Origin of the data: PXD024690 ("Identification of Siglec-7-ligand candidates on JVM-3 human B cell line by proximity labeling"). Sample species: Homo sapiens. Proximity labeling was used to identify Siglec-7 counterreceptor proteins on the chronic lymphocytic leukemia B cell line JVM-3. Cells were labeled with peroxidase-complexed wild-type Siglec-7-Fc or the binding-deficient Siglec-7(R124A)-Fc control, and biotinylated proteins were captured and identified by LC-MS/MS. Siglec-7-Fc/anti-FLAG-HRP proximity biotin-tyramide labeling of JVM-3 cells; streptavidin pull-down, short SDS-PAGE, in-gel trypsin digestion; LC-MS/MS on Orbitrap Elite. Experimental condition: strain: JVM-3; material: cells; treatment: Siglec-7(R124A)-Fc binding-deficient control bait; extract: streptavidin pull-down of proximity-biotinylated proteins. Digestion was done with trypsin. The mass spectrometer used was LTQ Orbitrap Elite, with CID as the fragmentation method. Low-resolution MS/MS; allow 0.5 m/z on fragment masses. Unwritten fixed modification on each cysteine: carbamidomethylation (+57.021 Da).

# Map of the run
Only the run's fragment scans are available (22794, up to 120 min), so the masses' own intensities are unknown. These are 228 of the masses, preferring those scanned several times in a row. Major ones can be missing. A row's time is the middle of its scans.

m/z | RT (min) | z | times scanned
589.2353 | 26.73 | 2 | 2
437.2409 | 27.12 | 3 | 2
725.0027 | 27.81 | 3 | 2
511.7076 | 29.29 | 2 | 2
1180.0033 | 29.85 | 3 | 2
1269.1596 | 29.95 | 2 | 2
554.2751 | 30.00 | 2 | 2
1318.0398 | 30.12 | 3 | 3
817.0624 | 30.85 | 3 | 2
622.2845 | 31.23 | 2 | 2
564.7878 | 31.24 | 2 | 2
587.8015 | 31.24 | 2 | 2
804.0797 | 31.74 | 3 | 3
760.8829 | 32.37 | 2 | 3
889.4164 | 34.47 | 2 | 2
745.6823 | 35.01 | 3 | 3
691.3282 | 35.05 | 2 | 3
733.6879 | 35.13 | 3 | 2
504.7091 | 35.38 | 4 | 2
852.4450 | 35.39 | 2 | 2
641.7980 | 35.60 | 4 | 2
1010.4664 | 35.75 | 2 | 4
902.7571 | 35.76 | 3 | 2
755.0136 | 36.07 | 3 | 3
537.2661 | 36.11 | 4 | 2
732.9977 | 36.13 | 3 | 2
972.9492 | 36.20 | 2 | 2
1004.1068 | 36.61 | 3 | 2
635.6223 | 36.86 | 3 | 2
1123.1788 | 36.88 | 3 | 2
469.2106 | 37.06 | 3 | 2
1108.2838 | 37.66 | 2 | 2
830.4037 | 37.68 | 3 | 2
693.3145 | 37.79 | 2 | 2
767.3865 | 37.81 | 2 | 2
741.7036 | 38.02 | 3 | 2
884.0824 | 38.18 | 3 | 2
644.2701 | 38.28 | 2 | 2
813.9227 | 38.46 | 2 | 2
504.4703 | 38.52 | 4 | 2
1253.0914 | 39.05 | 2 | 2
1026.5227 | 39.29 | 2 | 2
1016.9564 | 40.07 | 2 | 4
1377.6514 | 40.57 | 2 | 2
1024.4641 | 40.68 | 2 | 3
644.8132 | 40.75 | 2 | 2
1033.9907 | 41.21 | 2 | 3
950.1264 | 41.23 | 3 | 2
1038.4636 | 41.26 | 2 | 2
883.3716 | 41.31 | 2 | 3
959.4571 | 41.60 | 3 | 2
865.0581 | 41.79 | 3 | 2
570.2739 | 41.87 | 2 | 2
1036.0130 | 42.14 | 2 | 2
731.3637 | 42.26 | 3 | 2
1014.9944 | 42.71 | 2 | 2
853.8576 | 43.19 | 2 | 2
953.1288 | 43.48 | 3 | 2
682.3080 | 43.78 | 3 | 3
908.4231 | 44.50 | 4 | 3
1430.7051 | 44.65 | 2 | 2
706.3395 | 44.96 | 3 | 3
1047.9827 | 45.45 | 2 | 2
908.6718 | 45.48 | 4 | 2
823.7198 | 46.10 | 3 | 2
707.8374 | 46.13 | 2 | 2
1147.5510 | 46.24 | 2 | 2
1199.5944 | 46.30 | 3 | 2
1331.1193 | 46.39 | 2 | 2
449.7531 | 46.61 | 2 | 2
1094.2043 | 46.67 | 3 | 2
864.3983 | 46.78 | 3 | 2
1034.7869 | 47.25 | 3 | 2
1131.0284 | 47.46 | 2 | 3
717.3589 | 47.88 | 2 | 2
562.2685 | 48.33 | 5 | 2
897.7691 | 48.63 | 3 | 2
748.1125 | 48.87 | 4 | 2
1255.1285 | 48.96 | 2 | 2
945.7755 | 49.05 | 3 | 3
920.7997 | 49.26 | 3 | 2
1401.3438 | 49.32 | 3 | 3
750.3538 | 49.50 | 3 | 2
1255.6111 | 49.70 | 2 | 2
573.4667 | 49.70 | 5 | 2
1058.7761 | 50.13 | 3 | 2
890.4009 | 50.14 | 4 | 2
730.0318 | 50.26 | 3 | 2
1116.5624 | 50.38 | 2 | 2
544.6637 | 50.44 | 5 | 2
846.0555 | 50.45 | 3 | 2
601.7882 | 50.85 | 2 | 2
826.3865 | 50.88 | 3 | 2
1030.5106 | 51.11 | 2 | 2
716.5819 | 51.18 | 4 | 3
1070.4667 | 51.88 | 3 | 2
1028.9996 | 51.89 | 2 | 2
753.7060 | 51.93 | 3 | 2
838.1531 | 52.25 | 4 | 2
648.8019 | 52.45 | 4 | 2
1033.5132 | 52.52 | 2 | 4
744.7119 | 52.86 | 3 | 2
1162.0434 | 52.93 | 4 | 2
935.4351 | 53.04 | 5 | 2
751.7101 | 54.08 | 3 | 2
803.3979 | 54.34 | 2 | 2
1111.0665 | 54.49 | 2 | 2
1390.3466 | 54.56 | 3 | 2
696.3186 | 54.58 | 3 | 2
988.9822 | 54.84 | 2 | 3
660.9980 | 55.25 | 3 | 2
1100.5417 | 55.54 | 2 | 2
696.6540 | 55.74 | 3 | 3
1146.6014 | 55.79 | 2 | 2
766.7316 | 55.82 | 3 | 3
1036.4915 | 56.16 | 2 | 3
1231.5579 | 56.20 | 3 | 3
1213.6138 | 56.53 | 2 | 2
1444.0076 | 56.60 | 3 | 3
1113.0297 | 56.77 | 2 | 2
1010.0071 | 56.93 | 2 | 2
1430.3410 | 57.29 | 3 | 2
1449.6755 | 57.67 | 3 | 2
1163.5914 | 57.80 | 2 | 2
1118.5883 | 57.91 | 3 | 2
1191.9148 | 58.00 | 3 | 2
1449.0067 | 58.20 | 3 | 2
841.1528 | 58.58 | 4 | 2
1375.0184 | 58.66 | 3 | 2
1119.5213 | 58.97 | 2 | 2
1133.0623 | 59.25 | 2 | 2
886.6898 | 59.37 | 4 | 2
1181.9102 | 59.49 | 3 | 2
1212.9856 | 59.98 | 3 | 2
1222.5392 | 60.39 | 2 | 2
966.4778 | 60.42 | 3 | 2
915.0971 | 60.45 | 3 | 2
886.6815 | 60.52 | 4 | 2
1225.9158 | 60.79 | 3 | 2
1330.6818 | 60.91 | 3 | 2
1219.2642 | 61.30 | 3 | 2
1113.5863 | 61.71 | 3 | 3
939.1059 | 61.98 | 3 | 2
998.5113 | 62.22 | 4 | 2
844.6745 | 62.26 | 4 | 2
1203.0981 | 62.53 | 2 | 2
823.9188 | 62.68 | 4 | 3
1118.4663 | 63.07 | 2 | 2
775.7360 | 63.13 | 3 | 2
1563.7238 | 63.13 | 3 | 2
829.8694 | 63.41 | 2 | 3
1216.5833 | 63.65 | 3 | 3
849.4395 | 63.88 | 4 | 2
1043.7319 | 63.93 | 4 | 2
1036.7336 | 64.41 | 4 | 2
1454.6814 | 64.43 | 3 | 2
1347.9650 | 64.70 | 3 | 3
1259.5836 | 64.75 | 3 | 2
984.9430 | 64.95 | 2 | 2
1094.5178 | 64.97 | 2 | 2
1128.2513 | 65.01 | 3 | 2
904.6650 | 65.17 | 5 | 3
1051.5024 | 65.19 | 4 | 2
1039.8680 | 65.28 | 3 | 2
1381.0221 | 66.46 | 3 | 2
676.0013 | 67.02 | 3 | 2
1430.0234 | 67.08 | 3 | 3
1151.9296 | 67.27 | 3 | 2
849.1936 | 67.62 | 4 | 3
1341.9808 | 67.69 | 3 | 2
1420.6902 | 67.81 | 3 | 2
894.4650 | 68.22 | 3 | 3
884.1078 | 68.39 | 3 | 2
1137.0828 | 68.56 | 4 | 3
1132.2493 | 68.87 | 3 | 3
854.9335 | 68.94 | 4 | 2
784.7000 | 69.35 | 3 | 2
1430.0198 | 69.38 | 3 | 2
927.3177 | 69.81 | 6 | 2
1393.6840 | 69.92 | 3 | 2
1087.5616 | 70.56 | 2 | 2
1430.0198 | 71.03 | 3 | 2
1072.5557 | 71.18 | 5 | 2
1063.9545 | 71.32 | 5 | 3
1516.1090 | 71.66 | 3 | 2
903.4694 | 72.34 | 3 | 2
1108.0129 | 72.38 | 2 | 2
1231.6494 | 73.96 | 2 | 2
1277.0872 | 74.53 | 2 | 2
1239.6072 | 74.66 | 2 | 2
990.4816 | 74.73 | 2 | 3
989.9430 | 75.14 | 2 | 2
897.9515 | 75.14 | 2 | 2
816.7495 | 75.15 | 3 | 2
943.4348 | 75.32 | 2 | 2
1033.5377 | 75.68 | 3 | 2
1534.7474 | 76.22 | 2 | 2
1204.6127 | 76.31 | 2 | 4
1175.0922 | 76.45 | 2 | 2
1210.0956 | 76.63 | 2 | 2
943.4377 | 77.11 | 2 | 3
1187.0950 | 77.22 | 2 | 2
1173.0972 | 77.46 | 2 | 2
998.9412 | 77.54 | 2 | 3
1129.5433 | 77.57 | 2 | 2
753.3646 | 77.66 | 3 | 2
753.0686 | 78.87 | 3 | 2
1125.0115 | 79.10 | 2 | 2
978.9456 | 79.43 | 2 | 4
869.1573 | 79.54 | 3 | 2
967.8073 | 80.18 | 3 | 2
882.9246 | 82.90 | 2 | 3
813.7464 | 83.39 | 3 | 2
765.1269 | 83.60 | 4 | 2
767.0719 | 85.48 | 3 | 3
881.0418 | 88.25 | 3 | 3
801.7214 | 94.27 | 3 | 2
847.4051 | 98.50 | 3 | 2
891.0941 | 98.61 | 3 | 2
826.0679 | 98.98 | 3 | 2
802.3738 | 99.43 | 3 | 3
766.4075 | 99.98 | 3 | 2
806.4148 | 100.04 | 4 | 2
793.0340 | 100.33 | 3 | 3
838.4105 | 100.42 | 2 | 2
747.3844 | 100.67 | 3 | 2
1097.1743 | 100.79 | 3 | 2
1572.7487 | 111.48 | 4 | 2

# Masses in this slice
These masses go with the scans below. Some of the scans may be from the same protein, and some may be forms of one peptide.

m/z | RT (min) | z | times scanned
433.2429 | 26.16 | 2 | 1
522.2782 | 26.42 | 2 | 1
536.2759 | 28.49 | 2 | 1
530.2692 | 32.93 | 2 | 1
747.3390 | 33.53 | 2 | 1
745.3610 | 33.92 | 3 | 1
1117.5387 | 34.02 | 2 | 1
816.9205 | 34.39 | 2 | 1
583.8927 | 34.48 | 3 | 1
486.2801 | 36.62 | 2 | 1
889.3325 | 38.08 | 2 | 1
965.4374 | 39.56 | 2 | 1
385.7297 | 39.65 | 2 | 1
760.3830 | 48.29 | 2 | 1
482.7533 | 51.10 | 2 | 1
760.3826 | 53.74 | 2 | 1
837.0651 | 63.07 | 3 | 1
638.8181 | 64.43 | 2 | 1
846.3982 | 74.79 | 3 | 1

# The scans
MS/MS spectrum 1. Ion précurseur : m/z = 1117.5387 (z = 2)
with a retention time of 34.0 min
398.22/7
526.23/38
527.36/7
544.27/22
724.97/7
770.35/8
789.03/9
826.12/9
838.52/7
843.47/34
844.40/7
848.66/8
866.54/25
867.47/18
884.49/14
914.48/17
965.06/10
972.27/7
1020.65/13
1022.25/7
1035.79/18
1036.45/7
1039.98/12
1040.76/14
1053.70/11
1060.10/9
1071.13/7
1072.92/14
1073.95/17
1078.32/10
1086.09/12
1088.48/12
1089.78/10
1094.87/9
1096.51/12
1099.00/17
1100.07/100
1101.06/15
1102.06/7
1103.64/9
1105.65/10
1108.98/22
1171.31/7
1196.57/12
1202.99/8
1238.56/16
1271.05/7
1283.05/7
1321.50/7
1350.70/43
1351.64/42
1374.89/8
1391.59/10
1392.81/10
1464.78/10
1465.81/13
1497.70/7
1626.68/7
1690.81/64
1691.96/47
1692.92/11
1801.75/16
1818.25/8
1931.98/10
Assignment: (fo)-HHLQPENPGPGGAAPSLEQNR [very weak, 35%]
Marked peaks: 1690.81 is y17, 1691.96 is y17 iso1, 1350.70 is y14, 1351.64 is y14 iso1, 526.23 is b4-H2O, 843.47 is y7, 866.54 is b7-H2O, 544.27 is b4, 914.48 is y8, 884.49 is b7, 1196.57 is y12, 1464.78 is y15, 1391.59 is b14, 1931.98 is y19, 770.35 is b6, 398.22 is b3-H2O, 844.40 is y7 iso1

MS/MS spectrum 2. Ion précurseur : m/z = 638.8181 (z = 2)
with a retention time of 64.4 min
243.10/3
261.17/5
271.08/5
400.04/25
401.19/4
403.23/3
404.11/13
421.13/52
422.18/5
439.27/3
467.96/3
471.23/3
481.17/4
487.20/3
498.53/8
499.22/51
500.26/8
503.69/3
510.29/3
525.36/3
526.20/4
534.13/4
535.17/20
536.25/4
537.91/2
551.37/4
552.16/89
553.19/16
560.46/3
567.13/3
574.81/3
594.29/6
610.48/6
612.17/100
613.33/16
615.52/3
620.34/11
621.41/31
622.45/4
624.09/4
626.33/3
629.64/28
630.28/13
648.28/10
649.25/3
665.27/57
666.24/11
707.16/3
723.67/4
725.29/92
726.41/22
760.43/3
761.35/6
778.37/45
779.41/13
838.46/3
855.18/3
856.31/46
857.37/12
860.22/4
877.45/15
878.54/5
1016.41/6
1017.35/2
Assignment: (fo)-ELEVLLMCNK [strong, 90%]
Marked peaks: 612.17 is b5, 725.29 is b6, 552.16 is y4, 665.27 is y5, 421.13 is y3, 499.22 is b4, 856.31 is b7, 778.37 is y6, 629.64 is parent-H2O²⁺, 400.04 is b3, 726.41 is b6 iso1, 535.17 is y4-NH3, 613.33 is b5 iso1, 553.19 is y4 iso1, 877.45 is y7, 779.41 is y6 iso1, 404.11 is y3-NH3, 857.37 is b7 iso1, 666.24 is y5 iso1, 648.28 is y5-NH3, 500.26 is b4 iso1, 761.35 is y6-NH3, 594.29 is b5-H2O, 1016.41 is b8, 878.54 is y7 iso1, 422.18 is y3 iso1, 261.17 is y2, 271.08 is b2, 401.19 is b3 iso1, 534.13 is y4-H2O, 536.25 is y4-NH3 iso1, 481.17 is b4-H2O, 439.27 is y7²⁺, 649.25 is y5-NH3 iso1, 838.46 is b7-H2O, 471.23 is a4, 503.69 is y8²⁺, 1017.35 is b8 iso1

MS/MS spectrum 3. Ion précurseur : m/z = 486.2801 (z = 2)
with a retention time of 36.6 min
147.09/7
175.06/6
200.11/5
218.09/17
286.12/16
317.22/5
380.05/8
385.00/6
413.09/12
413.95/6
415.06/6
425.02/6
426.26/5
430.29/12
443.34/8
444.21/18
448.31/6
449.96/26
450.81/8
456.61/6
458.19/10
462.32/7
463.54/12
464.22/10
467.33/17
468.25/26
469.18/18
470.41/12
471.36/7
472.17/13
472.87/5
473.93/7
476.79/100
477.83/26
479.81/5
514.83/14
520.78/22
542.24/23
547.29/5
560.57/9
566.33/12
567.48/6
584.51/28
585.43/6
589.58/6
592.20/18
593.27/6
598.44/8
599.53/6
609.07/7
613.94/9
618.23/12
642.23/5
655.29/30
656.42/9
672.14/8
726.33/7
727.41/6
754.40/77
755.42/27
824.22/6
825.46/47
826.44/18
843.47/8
Assignment: (fo)-RVEELVAK [weak, 60%]
Marked peaks: 476.79 is parent-H2O²⁺, 754.40 is b6, 825.46 is b7, 655.29 is b5, 755.42 is b6 iso1, 542.24 is b4, 826.44 is b7 iso1, 218.09 is y2, 413.09 is b3, 430.29 is y4, 656.42 is b5 iso1, 147.09 is y1, 317.22 is y3, 200.11 is y2-H2O

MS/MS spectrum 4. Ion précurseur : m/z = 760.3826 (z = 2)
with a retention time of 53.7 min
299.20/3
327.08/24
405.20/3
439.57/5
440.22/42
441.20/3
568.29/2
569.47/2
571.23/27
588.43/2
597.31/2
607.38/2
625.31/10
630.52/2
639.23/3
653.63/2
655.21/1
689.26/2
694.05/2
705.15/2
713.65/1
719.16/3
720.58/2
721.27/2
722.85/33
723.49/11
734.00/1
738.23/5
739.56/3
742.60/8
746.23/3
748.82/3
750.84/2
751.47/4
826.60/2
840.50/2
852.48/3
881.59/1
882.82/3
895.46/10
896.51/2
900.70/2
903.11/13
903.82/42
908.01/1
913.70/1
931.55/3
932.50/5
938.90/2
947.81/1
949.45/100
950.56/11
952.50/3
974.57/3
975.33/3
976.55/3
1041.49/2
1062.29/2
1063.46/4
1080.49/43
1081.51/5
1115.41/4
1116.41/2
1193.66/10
Assignment: (fo)-GQILMPNIGYGSNK [strong, 90%]
Marked peaks: 949.45 is y9, 1080.49 is y10, 440.22 is b4, 571.23 is b5, 327.08 is b3, 950.56 is y9 iso1, 1193.66 is y11, 625.31 is y6, 895.46 is b8, 1081.51 is y10 iso1, 932.50 is y9-NH3, 1115.41 is b10, 1063.46 is y10-NH3, 751.47 is parent-H2O²⁺, 299.20 is a3, 405.20 is y4, 441.20 is b4 iso1, 852.48 is y8, 952.50 is b9, 931.55 is y9-H2O, 896.51 is b8 iso1, 1116.41 is b10 iso1, 568.29 is y5

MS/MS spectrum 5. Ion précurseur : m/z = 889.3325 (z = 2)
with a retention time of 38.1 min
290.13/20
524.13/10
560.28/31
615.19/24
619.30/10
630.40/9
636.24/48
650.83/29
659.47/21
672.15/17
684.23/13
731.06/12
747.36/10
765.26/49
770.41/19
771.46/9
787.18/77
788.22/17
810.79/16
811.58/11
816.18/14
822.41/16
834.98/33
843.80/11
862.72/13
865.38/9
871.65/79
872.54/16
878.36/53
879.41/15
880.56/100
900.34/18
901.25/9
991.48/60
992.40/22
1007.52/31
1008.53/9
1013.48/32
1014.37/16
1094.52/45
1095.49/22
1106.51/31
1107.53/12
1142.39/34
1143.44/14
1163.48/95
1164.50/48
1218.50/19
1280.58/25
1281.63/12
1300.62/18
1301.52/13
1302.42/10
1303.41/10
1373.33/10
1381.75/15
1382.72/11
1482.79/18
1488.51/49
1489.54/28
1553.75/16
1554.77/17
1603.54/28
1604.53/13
Assignment: (fo)-ECCHGDLLECADDR [strong, 85%]
Marked peaks: 880.56 is parent-H2O²⁺, 1163.48 is y10, 787.18 is b6, 991.48 is y8, 878.36 is y7, 765.26 is y6, 1488.51 is b12, 1164.50 is y10 iso1, 636.24 is y5, 1142.39 is b9, 1013.48 is b8, 1106.51 is y9, 650.83 is y11²⁺, 1603.54 is b13, 1489.54 is b12 iso1, 615.19 is b4, 992.40 is y8 iso1, 290.13 is y2, 900.34 is b7, 1300.62 is y11, 672.15 is b5, 788.22 is b6 iso1, 810.79 is y13²⁺, 1014.37 is b8 iso1, 879.41 is y7 iso1, 1143.44 is b9 iso1, 1604.53 is b13 iso1, 1301.52 is y11 iso1, 1107.53 is y9 iso1, 731.06 is y12²⁺, 619.30 is y5-NH3, 747.36 is y6-H2O, 1373.33 is b11, 901.25 is b7 iso1

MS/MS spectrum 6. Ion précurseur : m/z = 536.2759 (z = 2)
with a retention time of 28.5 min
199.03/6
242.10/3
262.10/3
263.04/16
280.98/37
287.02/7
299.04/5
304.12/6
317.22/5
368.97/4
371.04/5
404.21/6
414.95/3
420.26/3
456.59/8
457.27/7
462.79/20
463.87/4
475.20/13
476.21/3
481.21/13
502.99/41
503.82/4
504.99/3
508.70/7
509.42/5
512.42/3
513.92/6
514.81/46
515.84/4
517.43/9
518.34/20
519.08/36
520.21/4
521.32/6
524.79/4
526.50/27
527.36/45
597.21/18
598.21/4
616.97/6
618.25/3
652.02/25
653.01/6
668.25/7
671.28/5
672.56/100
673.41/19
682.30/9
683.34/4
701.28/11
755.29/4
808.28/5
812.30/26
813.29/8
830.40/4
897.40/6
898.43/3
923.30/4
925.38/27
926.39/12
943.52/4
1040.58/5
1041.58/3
Assignment: (fo)-GREPEASGLK [weak, 50%]
Marked peaks: 527.36 is parent-H2O²⁺, 925.38 is b9, 812.30 is b8, 597.21 is b5, 475.20 is y5, 926.39 is b9 iso1, 701.28 is y7, 813.29 is b8 iso1, 457.27 is y5-H2O, 668.25 is b6, 897.40 is a9, 404.21 is y4, 371.04 is b3, 317.22 is y3, 598.21 is b5 iso1, 830.40 is y8, 755.29 is b7, 476.21 is y5 iso1

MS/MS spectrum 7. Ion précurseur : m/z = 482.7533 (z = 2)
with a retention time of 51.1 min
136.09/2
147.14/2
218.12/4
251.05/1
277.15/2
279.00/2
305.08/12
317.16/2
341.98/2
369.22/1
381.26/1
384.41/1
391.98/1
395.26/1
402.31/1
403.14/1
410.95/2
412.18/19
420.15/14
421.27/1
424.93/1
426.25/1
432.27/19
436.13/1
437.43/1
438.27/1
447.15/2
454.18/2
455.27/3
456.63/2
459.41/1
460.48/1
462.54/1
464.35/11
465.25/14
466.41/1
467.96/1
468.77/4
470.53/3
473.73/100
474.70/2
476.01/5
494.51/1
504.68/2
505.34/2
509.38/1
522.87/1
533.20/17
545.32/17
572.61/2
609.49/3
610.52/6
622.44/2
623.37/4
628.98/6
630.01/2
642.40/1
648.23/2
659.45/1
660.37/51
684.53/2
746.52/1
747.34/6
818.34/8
Assignment: (fo)-LYDIDVAK [moderate, 80%]
Marked peaks: 473.73 is parent-H2O²⁺, 660.37 is y6, 412.18 is y7²⁺, 432.27 is y4, 545.32 is y5, 533.20 is b4, 420.15 is b3, 305.08 is b2, 818.34 is b7, 747.34 is b6, 218.12 is y2, 317.16 is y3, 136.09 is immonium Y, 277.15 is a2, 421.27 is b3 iso1

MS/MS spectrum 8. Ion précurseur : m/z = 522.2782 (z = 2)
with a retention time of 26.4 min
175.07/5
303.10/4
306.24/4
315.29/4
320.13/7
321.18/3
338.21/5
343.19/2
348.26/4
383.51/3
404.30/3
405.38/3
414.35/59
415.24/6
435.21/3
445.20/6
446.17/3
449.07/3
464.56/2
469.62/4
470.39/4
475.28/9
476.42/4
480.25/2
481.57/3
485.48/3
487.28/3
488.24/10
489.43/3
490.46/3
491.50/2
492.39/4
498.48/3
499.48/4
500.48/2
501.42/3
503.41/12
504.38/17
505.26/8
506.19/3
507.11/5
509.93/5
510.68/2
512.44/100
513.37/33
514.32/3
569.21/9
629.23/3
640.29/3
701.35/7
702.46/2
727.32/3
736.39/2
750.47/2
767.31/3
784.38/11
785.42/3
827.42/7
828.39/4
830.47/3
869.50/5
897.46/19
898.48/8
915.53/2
Assignment: GREPEASGLK [very strong, 99%]
Marked peaks: 897.46 is b9, 784.38 is b8, 475.28 is y5, 569.21 is b5, 898.48 is b9 iso1, 701.35 is y7, 476.42 is y5 iso1, 727.32 is b7, 785.42 is b8 iso1, 767.31 is b8-NH3, 640.29 is b6, 404.30 is y4, 830.47 is y8, 343.19 is b3, 702.46 is y7 iso1

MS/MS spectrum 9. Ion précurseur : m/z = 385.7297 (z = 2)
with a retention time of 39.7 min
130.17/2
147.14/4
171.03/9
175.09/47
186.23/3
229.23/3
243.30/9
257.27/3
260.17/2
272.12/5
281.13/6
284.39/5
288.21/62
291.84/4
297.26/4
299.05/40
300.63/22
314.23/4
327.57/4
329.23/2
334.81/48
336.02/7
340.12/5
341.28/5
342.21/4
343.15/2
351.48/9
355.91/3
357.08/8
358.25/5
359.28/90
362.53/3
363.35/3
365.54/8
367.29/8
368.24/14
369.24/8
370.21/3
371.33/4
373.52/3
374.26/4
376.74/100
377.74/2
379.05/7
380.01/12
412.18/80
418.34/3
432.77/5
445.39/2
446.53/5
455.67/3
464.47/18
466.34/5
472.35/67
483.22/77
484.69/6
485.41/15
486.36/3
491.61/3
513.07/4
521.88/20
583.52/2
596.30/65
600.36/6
Assignment: (fo)-AAQLAIR [strong, 90%]
Marked peaks: 376.74 is parent-H2O²⁺, 359.28 is y3, 412.18 is b4, 483.22 is b5, 472.35 is y4, 596.30 is b6, 288.21 is y2, 175.09 is y1, 299.05 is b3, 300.63 is y5²⁺, 171.03 is b2, 281.13 is b3-H2O, 600.36 is y5

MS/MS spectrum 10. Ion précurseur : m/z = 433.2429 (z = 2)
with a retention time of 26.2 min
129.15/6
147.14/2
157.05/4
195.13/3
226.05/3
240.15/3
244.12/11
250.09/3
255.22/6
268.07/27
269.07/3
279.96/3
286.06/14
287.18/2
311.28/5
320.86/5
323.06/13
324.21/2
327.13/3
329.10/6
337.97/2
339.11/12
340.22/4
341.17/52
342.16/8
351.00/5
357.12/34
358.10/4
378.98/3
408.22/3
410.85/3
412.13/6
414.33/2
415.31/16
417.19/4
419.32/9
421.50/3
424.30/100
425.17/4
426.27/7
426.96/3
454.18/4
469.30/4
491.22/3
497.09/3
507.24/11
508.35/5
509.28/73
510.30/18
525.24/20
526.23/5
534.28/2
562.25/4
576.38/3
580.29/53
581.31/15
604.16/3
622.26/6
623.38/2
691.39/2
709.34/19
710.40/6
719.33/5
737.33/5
Assignment: (fo)-KEAPAPPK [strong, 90%]
Marked peaks: 424.30 is parent-H2O²⁺, 509.28 is y5, 580.29 is y6, 341.17 is y3, 357.12 is b3, 268.07 is b2-H2O, 525.24 is b5, 709.34 is y7, 510.30 is y5 iso1, 581.31 is y6 iso1, 286.06 is b2, 339.11 is b3-H2O, 244.12 is y2, 507.24 is b5-H2O, 412.13 is y4, 710.40 is y7 iso1, 622.26 is b6, 329.10 is a3, 719.33 is b7, 508.35 is b5-H2O iso1, 526.23 is b5 iso1, 358.10 is b3 iso1, 454.18 is b4, 157.05 is b1, 147.14 is y1, 623.38 is b6 iso1

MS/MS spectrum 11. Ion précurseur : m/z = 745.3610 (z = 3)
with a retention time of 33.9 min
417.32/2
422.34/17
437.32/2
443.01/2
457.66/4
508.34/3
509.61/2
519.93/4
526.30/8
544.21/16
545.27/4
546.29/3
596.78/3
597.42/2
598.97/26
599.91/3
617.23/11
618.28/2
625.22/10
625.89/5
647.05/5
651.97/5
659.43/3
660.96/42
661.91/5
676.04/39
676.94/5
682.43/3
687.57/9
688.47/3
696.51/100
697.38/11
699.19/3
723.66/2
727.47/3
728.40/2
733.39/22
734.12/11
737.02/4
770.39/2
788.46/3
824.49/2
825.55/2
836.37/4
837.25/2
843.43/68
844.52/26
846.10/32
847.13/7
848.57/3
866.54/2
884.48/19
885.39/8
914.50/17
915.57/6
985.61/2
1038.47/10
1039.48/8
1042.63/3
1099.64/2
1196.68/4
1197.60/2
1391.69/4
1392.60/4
Assignment: (fo)-HHLQPENPGPGGAAPSLEQNR [strong, 85%]
Marked peaks: 696.51 is b14²⁺, 843.43 is y7, 660.96 is b13²⁺, 676.04 is y14²⁺, 846.10 is y17²⁺, 844.52 is y7 iso1, 598.97 is y12²⁺, 884.48 is b7, 914.50 is y8, 422.34 is y7²⁺, 544.21 is b4, 1038.47 is b9, 625.22 is b12²⁺, 687.57 is b14-H2O²⁺ or b20³⁺, 885.39 is b7 iso1, 526.30 is b4-H2O, 1039.48 is b9 iso1, 915.57 is y8 iso1, 545.27 is b4 iso1, 1391.69 is b14, 1196.68 is y12, 659.43 is y5, 596.78 is b11²⁺, 1042.63 is y10, 985.61 is y9, 417.32 is y3, 1197.60 is y12 iso1, 1099.64 is y11, 770.39 is b6

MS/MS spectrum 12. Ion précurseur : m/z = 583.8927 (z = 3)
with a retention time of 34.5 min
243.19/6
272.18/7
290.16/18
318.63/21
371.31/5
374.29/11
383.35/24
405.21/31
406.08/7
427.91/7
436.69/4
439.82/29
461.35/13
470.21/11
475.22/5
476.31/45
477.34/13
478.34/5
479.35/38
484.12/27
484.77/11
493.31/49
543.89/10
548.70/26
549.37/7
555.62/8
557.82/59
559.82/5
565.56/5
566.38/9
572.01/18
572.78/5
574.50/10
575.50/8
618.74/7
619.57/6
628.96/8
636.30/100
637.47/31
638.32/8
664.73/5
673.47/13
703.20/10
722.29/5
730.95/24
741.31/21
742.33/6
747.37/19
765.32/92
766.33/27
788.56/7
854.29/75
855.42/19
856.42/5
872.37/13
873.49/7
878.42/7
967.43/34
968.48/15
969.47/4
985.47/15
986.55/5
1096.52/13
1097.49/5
Compared with scan 5, this peptide measures about 27.99 Da lighter. Recurring here: that scan's y5, y6 and y7. Moved by the same mass: scan 5's b7 to 872.37, b8 to 985.47.
Assignment: ECCHGDLLECADDR [very strong, 99%]
Marked peaks: 636.30 is y5, 765.32 is y6, 854.29 is b7-H2O, 557.82 is b9²⁺, 493.31 is b8²⁺, 476.31 is y4, 967.43 is b8-H2O, 637.47 is y5 iso1, 405.21 is y3, 439.82 is y7²⁺, 766.33 is y6 iso1, 730.95 is y12²⁺ or b12²⁺, 383.35 is y6²⁺, 318.63 is y5²⁺, 741.31 is b6-H2O, 855.42 is b7-H2O iso1, 747.37 is y6-H2O, 290.16 is y2 or b2, 985.47 is b8, 968.48 is b8-H2O iso1, 477.34 is y4 iso1, 1096.52 is b9-H2O, 673.47 is b11²⁺, 872.37 is b7, 628.96 is b10-H2O²⁺, 878.42 is y7, 873.49 is b7 iso1, 406.08 is y3 iso1, 788.56 is b13²⁺, 742.33 is b6-H2O iso1, 1097.49 is b9-H2O iso1, 986.55 is b8 iso1, 436.69 is b7²⁺

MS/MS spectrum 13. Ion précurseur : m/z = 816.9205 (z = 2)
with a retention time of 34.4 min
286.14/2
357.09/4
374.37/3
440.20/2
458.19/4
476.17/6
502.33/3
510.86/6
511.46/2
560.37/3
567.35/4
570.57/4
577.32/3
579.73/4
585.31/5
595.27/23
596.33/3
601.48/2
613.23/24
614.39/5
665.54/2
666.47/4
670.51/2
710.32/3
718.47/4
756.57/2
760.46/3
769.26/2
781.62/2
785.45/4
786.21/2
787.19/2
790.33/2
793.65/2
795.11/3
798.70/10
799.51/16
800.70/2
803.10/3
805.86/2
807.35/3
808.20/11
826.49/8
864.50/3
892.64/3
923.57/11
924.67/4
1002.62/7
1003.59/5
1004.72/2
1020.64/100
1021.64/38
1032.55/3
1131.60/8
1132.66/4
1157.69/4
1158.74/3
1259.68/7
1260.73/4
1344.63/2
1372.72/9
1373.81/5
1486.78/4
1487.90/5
Assignment: (fo)-SSTATHPPGPAVQLNK [weak, 50%] / SS(fo)TATHPPGPAVQLNK [very weak, 15%] / S(fo)STATHPPGPAVQLNK [very weak, 15%] / SST(fo)ATHPPGPAVQLNK [very weak, 10%]
The site of the modification is ambiguous.
Marked peaks (best match): 1020.64 is y10, 1021.64 is y10 iso1, 613.23 is b6, 595.27 is b6-H2O, 808.20 is parent-H2O²⁺, 923.57 is y9, 1372.72 is b14, 1131.60 is b12, 826.49 is y8, 1259.68 is b13, 1002.62 is y10-H2O, 476.17 is b5, 510.86 is y10²⁺, 1373.81 is b14 iso1, 614.39 is b6 iso1, 585.31 is a6, 1260.73 is b13 iso1, 1486.78 is b15, 924.67 is y9 iso1, 357.09 is b4-H2O, 1157.69 is y11, 1132.66 is b12 iso1, 458.19 is b5-H2O, 807.35 is b8, 502.33 is y4, 1032.55 is b11, 1158.74 is y11 iso1, 596.33 is b6-H2O iso1, 710.32 is b7, 374.37 is y3, 864.50 is b9, 601.48 is y5, 665.54 is y13²⁺, 286.14 is b3-H2O

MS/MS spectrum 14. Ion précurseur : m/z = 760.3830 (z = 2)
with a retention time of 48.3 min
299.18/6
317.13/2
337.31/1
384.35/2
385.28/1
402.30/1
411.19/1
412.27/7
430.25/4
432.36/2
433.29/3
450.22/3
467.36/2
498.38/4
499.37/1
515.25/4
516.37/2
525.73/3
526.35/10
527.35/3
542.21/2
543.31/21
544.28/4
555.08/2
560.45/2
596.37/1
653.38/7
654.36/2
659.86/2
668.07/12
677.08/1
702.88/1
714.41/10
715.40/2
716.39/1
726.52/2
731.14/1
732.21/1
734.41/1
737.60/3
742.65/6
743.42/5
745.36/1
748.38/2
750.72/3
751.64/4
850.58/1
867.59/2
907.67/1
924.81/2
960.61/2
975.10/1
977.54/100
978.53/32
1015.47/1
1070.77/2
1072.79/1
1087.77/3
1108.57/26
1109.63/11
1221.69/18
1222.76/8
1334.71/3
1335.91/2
Assignment: GQILMPNIGYGS(fo)NK [strong, 85%]
Marked peaks: 977.54 is y9, 978.53 is y9 iso1, 1108.57 is y10, 543.31 is b5, 1221.69 is y11, 668.07 is y12²⁺, 1109.63 is y10 iso1, 526.35 is b5-NH3, 1222.76 is y11 iso1, 412.27 is b4, 653.38 is y6, 299.18 is b3, 751.64 is parent-H2O²⁺, 515.25 is a5, 544.28 is b5 iso1, 1334.71 is y12, 1087.77 is b10, 433.29 is y4, 527.35 is b5-NH3 iso1, 748.38 is y7-H2O, 726.52 is a7, 654.36 is y6 iso1, 867.59 is b8, 596.37 is y5

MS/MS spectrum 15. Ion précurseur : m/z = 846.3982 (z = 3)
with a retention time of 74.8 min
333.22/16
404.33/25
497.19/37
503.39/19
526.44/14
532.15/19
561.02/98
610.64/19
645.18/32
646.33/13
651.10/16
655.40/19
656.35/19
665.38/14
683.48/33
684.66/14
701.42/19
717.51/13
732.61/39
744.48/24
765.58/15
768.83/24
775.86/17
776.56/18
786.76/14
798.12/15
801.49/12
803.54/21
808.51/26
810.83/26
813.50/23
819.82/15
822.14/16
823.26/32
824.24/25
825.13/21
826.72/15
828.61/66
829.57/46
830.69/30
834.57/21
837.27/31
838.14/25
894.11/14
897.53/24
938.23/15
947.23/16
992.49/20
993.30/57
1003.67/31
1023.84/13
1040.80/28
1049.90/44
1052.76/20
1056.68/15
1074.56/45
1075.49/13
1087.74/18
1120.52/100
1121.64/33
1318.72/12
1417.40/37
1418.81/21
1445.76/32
Assignment: (fo)-GVFEAIVDQSPFVPEETMEEQK [strong, 85%]
Marked peaks: 1120.52 is y9, 561.02 is y9²⁺, 1074.56 is b10, 732.61 is y12²⁺, 1121.64 is y9 iso1, 645.18 is b6, 1003.67 is y17²⁺, 404.33 is y3, 744.48 is b7, 897.53 is y15²⁺, 813.50 is b15-H2O²⁺, 532.15 is b5, 775.86 is y13²⁺, 651.10 is b12-H2O²⁺, 947.23 is y16²⁺, 765.58 is y6, 1075.49 is b10 iso1, 646.33 is b6 iso1, 1318.72 is b12

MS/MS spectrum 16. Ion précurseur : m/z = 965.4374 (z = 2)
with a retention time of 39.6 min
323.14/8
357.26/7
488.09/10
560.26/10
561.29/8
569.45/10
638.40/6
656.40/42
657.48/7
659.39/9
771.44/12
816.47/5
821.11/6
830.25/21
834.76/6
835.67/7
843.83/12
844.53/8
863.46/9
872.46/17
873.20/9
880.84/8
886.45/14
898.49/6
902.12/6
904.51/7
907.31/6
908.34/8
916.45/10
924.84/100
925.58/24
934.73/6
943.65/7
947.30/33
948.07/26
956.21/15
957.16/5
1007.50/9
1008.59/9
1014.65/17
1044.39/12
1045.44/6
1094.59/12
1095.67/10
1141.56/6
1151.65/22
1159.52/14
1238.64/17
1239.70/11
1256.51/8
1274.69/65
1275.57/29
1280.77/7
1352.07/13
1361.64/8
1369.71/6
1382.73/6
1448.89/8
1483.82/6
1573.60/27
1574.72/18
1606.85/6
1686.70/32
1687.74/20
Assignment: (fo)-NECFLSHKDDSPDLPK [moderate, 75%]
Marked peaks: 1274.69 is b10, 656.40 is y6, 1686.70 is b14, 1275.57 is b10 iso1, 1573.60 is b13, 1151.65 is y10, 830.25 is y14²⁺, 1687.74 is b14 iso1, 1574.72 is b13 iso1, 1238.64 is y11, 1014.65 is y9, 1159.52 is b9, 886.45 is y8, 771.44 is y7, 1044.39 is b8, 1239.70 is y11 iso1, 916.45 is b7, 569.45 is y5, 1361.64 is b11, 1256.51 is b10-H2O, 357.26 is y3, 657.48 is y6 iso1, 638.40 is y6-H2O, 898.49 is b7-H2O, 1141.56 is b9-H2O, 821.11 is y14-H2O²⁺, 1045.44 is b8 iso1

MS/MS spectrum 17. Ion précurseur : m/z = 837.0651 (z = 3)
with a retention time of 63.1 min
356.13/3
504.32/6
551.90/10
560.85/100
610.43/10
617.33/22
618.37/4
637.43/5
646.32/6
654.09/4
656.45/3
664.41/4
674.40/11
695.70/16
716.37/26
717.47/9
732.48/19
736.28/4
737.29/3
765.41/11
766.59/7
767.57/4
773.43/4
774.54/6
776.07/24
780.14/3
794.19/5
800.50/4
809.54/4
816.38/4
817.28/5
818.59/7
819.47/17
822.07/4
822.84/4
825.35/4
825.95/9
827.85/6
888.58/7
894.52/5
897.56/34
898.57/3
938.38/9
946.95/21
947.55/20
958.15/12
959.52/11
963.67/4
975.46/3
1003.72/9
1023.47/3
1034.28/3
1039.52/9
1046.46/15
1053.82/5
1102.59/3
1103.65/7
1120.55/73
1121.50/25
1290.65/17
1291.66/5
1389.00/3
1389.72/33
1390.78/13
Against scan 15, this peptide measures about 28.00 Da lighter. Shared peaks include scan 15's y6, y9, y9²⁺, y12²⁺, y13²⁺, y15²⁺, y16²⁺ and y17²⁺. Shifted by that mass: that scan's b5 to 504.32, b6 to 617.33, b7 to 716.37, b10 to 1046.46, b12 to 1290.65.
Assignment: GVFEAIVDQSPFVPEETMEEQK [very strong, 99%]
Marked peaks: 560.85 is y9²⁺, 1120.55 is y9, 897.56 is y15²⁺, 1389.72 is b13, 716.37 is b7, 1121.50 is y9 iso1, 776.07 is y13²⁺, 617.33 is b6, 946.95 is y16²⁺, 732.48 is y12²⁺, 1290.65 is b12, 695.70 is b13²⁺, 1046.46 is b10, 1390.78 is b13 iso1, 765.41 is y6, 959.52 is b9, 610.43 is y10²⁺, 1003.72 is y17²⁺, 717.47 is b7 iso1, 938.38 is y16-NH3²⁺ or y16-H2O²⁺, 766.59 is y6 iso1, 1103.65 is y19²⁺, 504.32 is b5, 894.52 is y7, 1291.66 is b12 iso1, 618.37 is b6 iso1, 664.41 is y5, 1023.47 is y8

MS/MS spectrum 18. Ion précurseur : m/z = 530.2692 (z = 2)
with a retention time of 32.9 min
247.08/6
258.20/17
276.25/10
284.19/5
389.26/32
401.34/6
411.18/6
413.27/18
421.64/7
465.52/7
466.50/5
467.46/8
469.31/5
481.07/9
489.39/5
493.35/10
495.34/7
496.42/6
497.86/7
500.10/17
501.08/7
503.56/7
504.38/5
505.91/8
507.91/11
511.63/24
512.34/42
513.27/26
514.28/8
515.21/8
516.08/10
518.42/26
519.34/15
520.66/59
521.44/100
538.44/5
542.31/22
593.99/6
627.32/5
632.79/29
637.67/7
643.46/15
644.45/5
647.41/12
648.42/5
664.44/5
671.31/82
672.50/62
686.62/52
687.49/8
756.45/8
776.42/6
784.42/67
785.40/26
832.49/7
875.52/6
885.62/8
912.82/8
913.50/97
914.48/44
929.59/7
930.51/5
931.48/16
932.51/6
Assignment: (fo)-RVEEELEK [moderate, 75%]
Marked peaks: 521.44 is parent-H2O²⁺, 913.50 is b7, 671.31 is b5, 784.42 is b6, 914.48 is b7 iso1, 389.26 is y3, 785.40 is b6 iso1, 518.42 is y4, 542.31 is b4, 413.27 is b3, 258.20 is y2-H2O, 647.41 is y5, 276.25 is y2, 756.45 is a6, 875.52 is y7, 776.42 is y6, 648.42 is y5 iso1, 284.19 is b2

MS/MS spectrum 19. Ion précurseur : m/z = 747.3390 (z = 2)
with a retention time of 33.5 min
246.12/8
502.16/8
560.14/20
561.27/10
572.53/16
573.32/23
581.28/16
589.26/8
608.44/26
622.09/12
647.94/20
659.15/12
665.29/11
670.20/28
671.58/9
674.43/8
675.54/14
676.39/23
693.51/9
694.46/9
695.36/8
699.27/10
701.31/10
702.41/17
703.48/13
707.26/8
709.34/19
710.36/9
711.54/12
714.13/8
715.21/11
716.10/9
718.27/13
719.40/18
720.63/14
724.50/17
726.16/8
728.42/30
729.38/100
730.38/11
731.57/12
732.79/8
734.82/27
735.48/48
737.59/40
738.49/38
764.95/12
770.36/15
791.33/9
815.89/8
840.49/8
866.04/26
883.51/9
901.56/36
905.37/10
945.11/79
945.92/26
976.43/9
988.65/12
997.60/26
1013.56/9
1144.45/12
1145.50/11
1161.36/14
Assignment: SYCAEIAHNVS(fo)SK [very weak, 20%] / SYCAEIAHNVSS(fo)K [very weak, 20%]
The site of the modification is ambiguous.
Marked peaks (best match): 724.50 is b6, 770.36 is y7, 699.27 is y6, 883.51 is y8, 674.43 is b12²⁺

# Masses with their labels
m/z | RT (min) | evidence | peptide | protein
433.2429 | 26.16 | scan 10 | (fo)-KEAPAPPK | RPL23A
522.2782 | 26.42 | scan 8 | GREPEASGLK | RRP1B
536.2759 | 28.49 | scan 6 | (fo)-GREPEASGLK (only a guess) | RRP1B, if the peptide is right
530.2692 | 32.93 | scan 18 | (fo)-RVEEELEK (uncertain) | ARGLU1, if the peptide is right
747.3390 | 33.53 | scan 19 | SYCAEIAHNVS(fo)SK (only a guess) | RPL32, if the peptide is right
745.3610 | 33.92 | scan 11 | (fo)-HHLQPENPGPGGAAPSLEQNR | RRP1B
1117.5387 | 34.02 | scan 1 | (fo)-HHLQPENPGPGGAAPSLEQNR (only a guess) | RRP1B, if the peptide is right
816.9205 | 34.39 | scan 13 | (fo)-SSTATHPPGPAVQLNK (site uncertain) | RRP1B
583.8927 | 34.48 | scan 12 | ECCHGDLLECADDR | ALB of Bos taurus, a contaminant
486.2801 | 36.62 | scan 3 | (fo)-RVEELVAK (uncertain) | ARGLU1, if the peptide is right
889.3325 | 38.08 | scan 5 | (fo)-ECCHGDLLECADDR | ALB of Bos taurus, a contaminant
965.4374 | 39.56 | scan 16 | (fo)-NECFLSHKDDSPDLPK (uncertain) | ALB of Bos taurus, a contaminant, if the peptide is right
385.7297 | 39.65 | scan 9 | (fo)-AAQLAIR | RPL32
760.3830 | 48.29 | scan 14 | GQILMPNIGYGS(fo)NK | RPL32
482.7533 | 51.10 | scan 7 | (fo)-LYDIDVAK (uncertain) | RPL23A, if the peptide is right
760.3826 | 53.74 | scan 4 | (fo)-GQILMPNIGYGSNK | RPL32
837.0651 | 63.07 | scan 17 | GVFEAIVDQSPFVPEETMEEQK | RRP1B
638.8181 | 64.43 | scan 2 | (fo)-ELEVLLMCNK | RPL32
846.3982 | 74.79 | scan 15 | (fo)-GVFEAIVDQSPFVPEETMEEQK | RRP1B

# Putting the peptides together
- Scans 2, 4, 9 and 14: 3 peptides of Large ribosomal subunit protein eL32 (RPL32, P62910). These scans cover residues 51-64, 84-93 and 115-121 of its 135 residues. Scan 19 may belong here too.
- Scans 8, 11, 13, 15 and 17: 4 peptides of Ribosomal RNA processing protein 1 homolog B (RRP1B, Q14684). These scans cover residues 215-236, 407-437 and 661-676 of its 758 residues. Scans 1 and 6 may belong here too.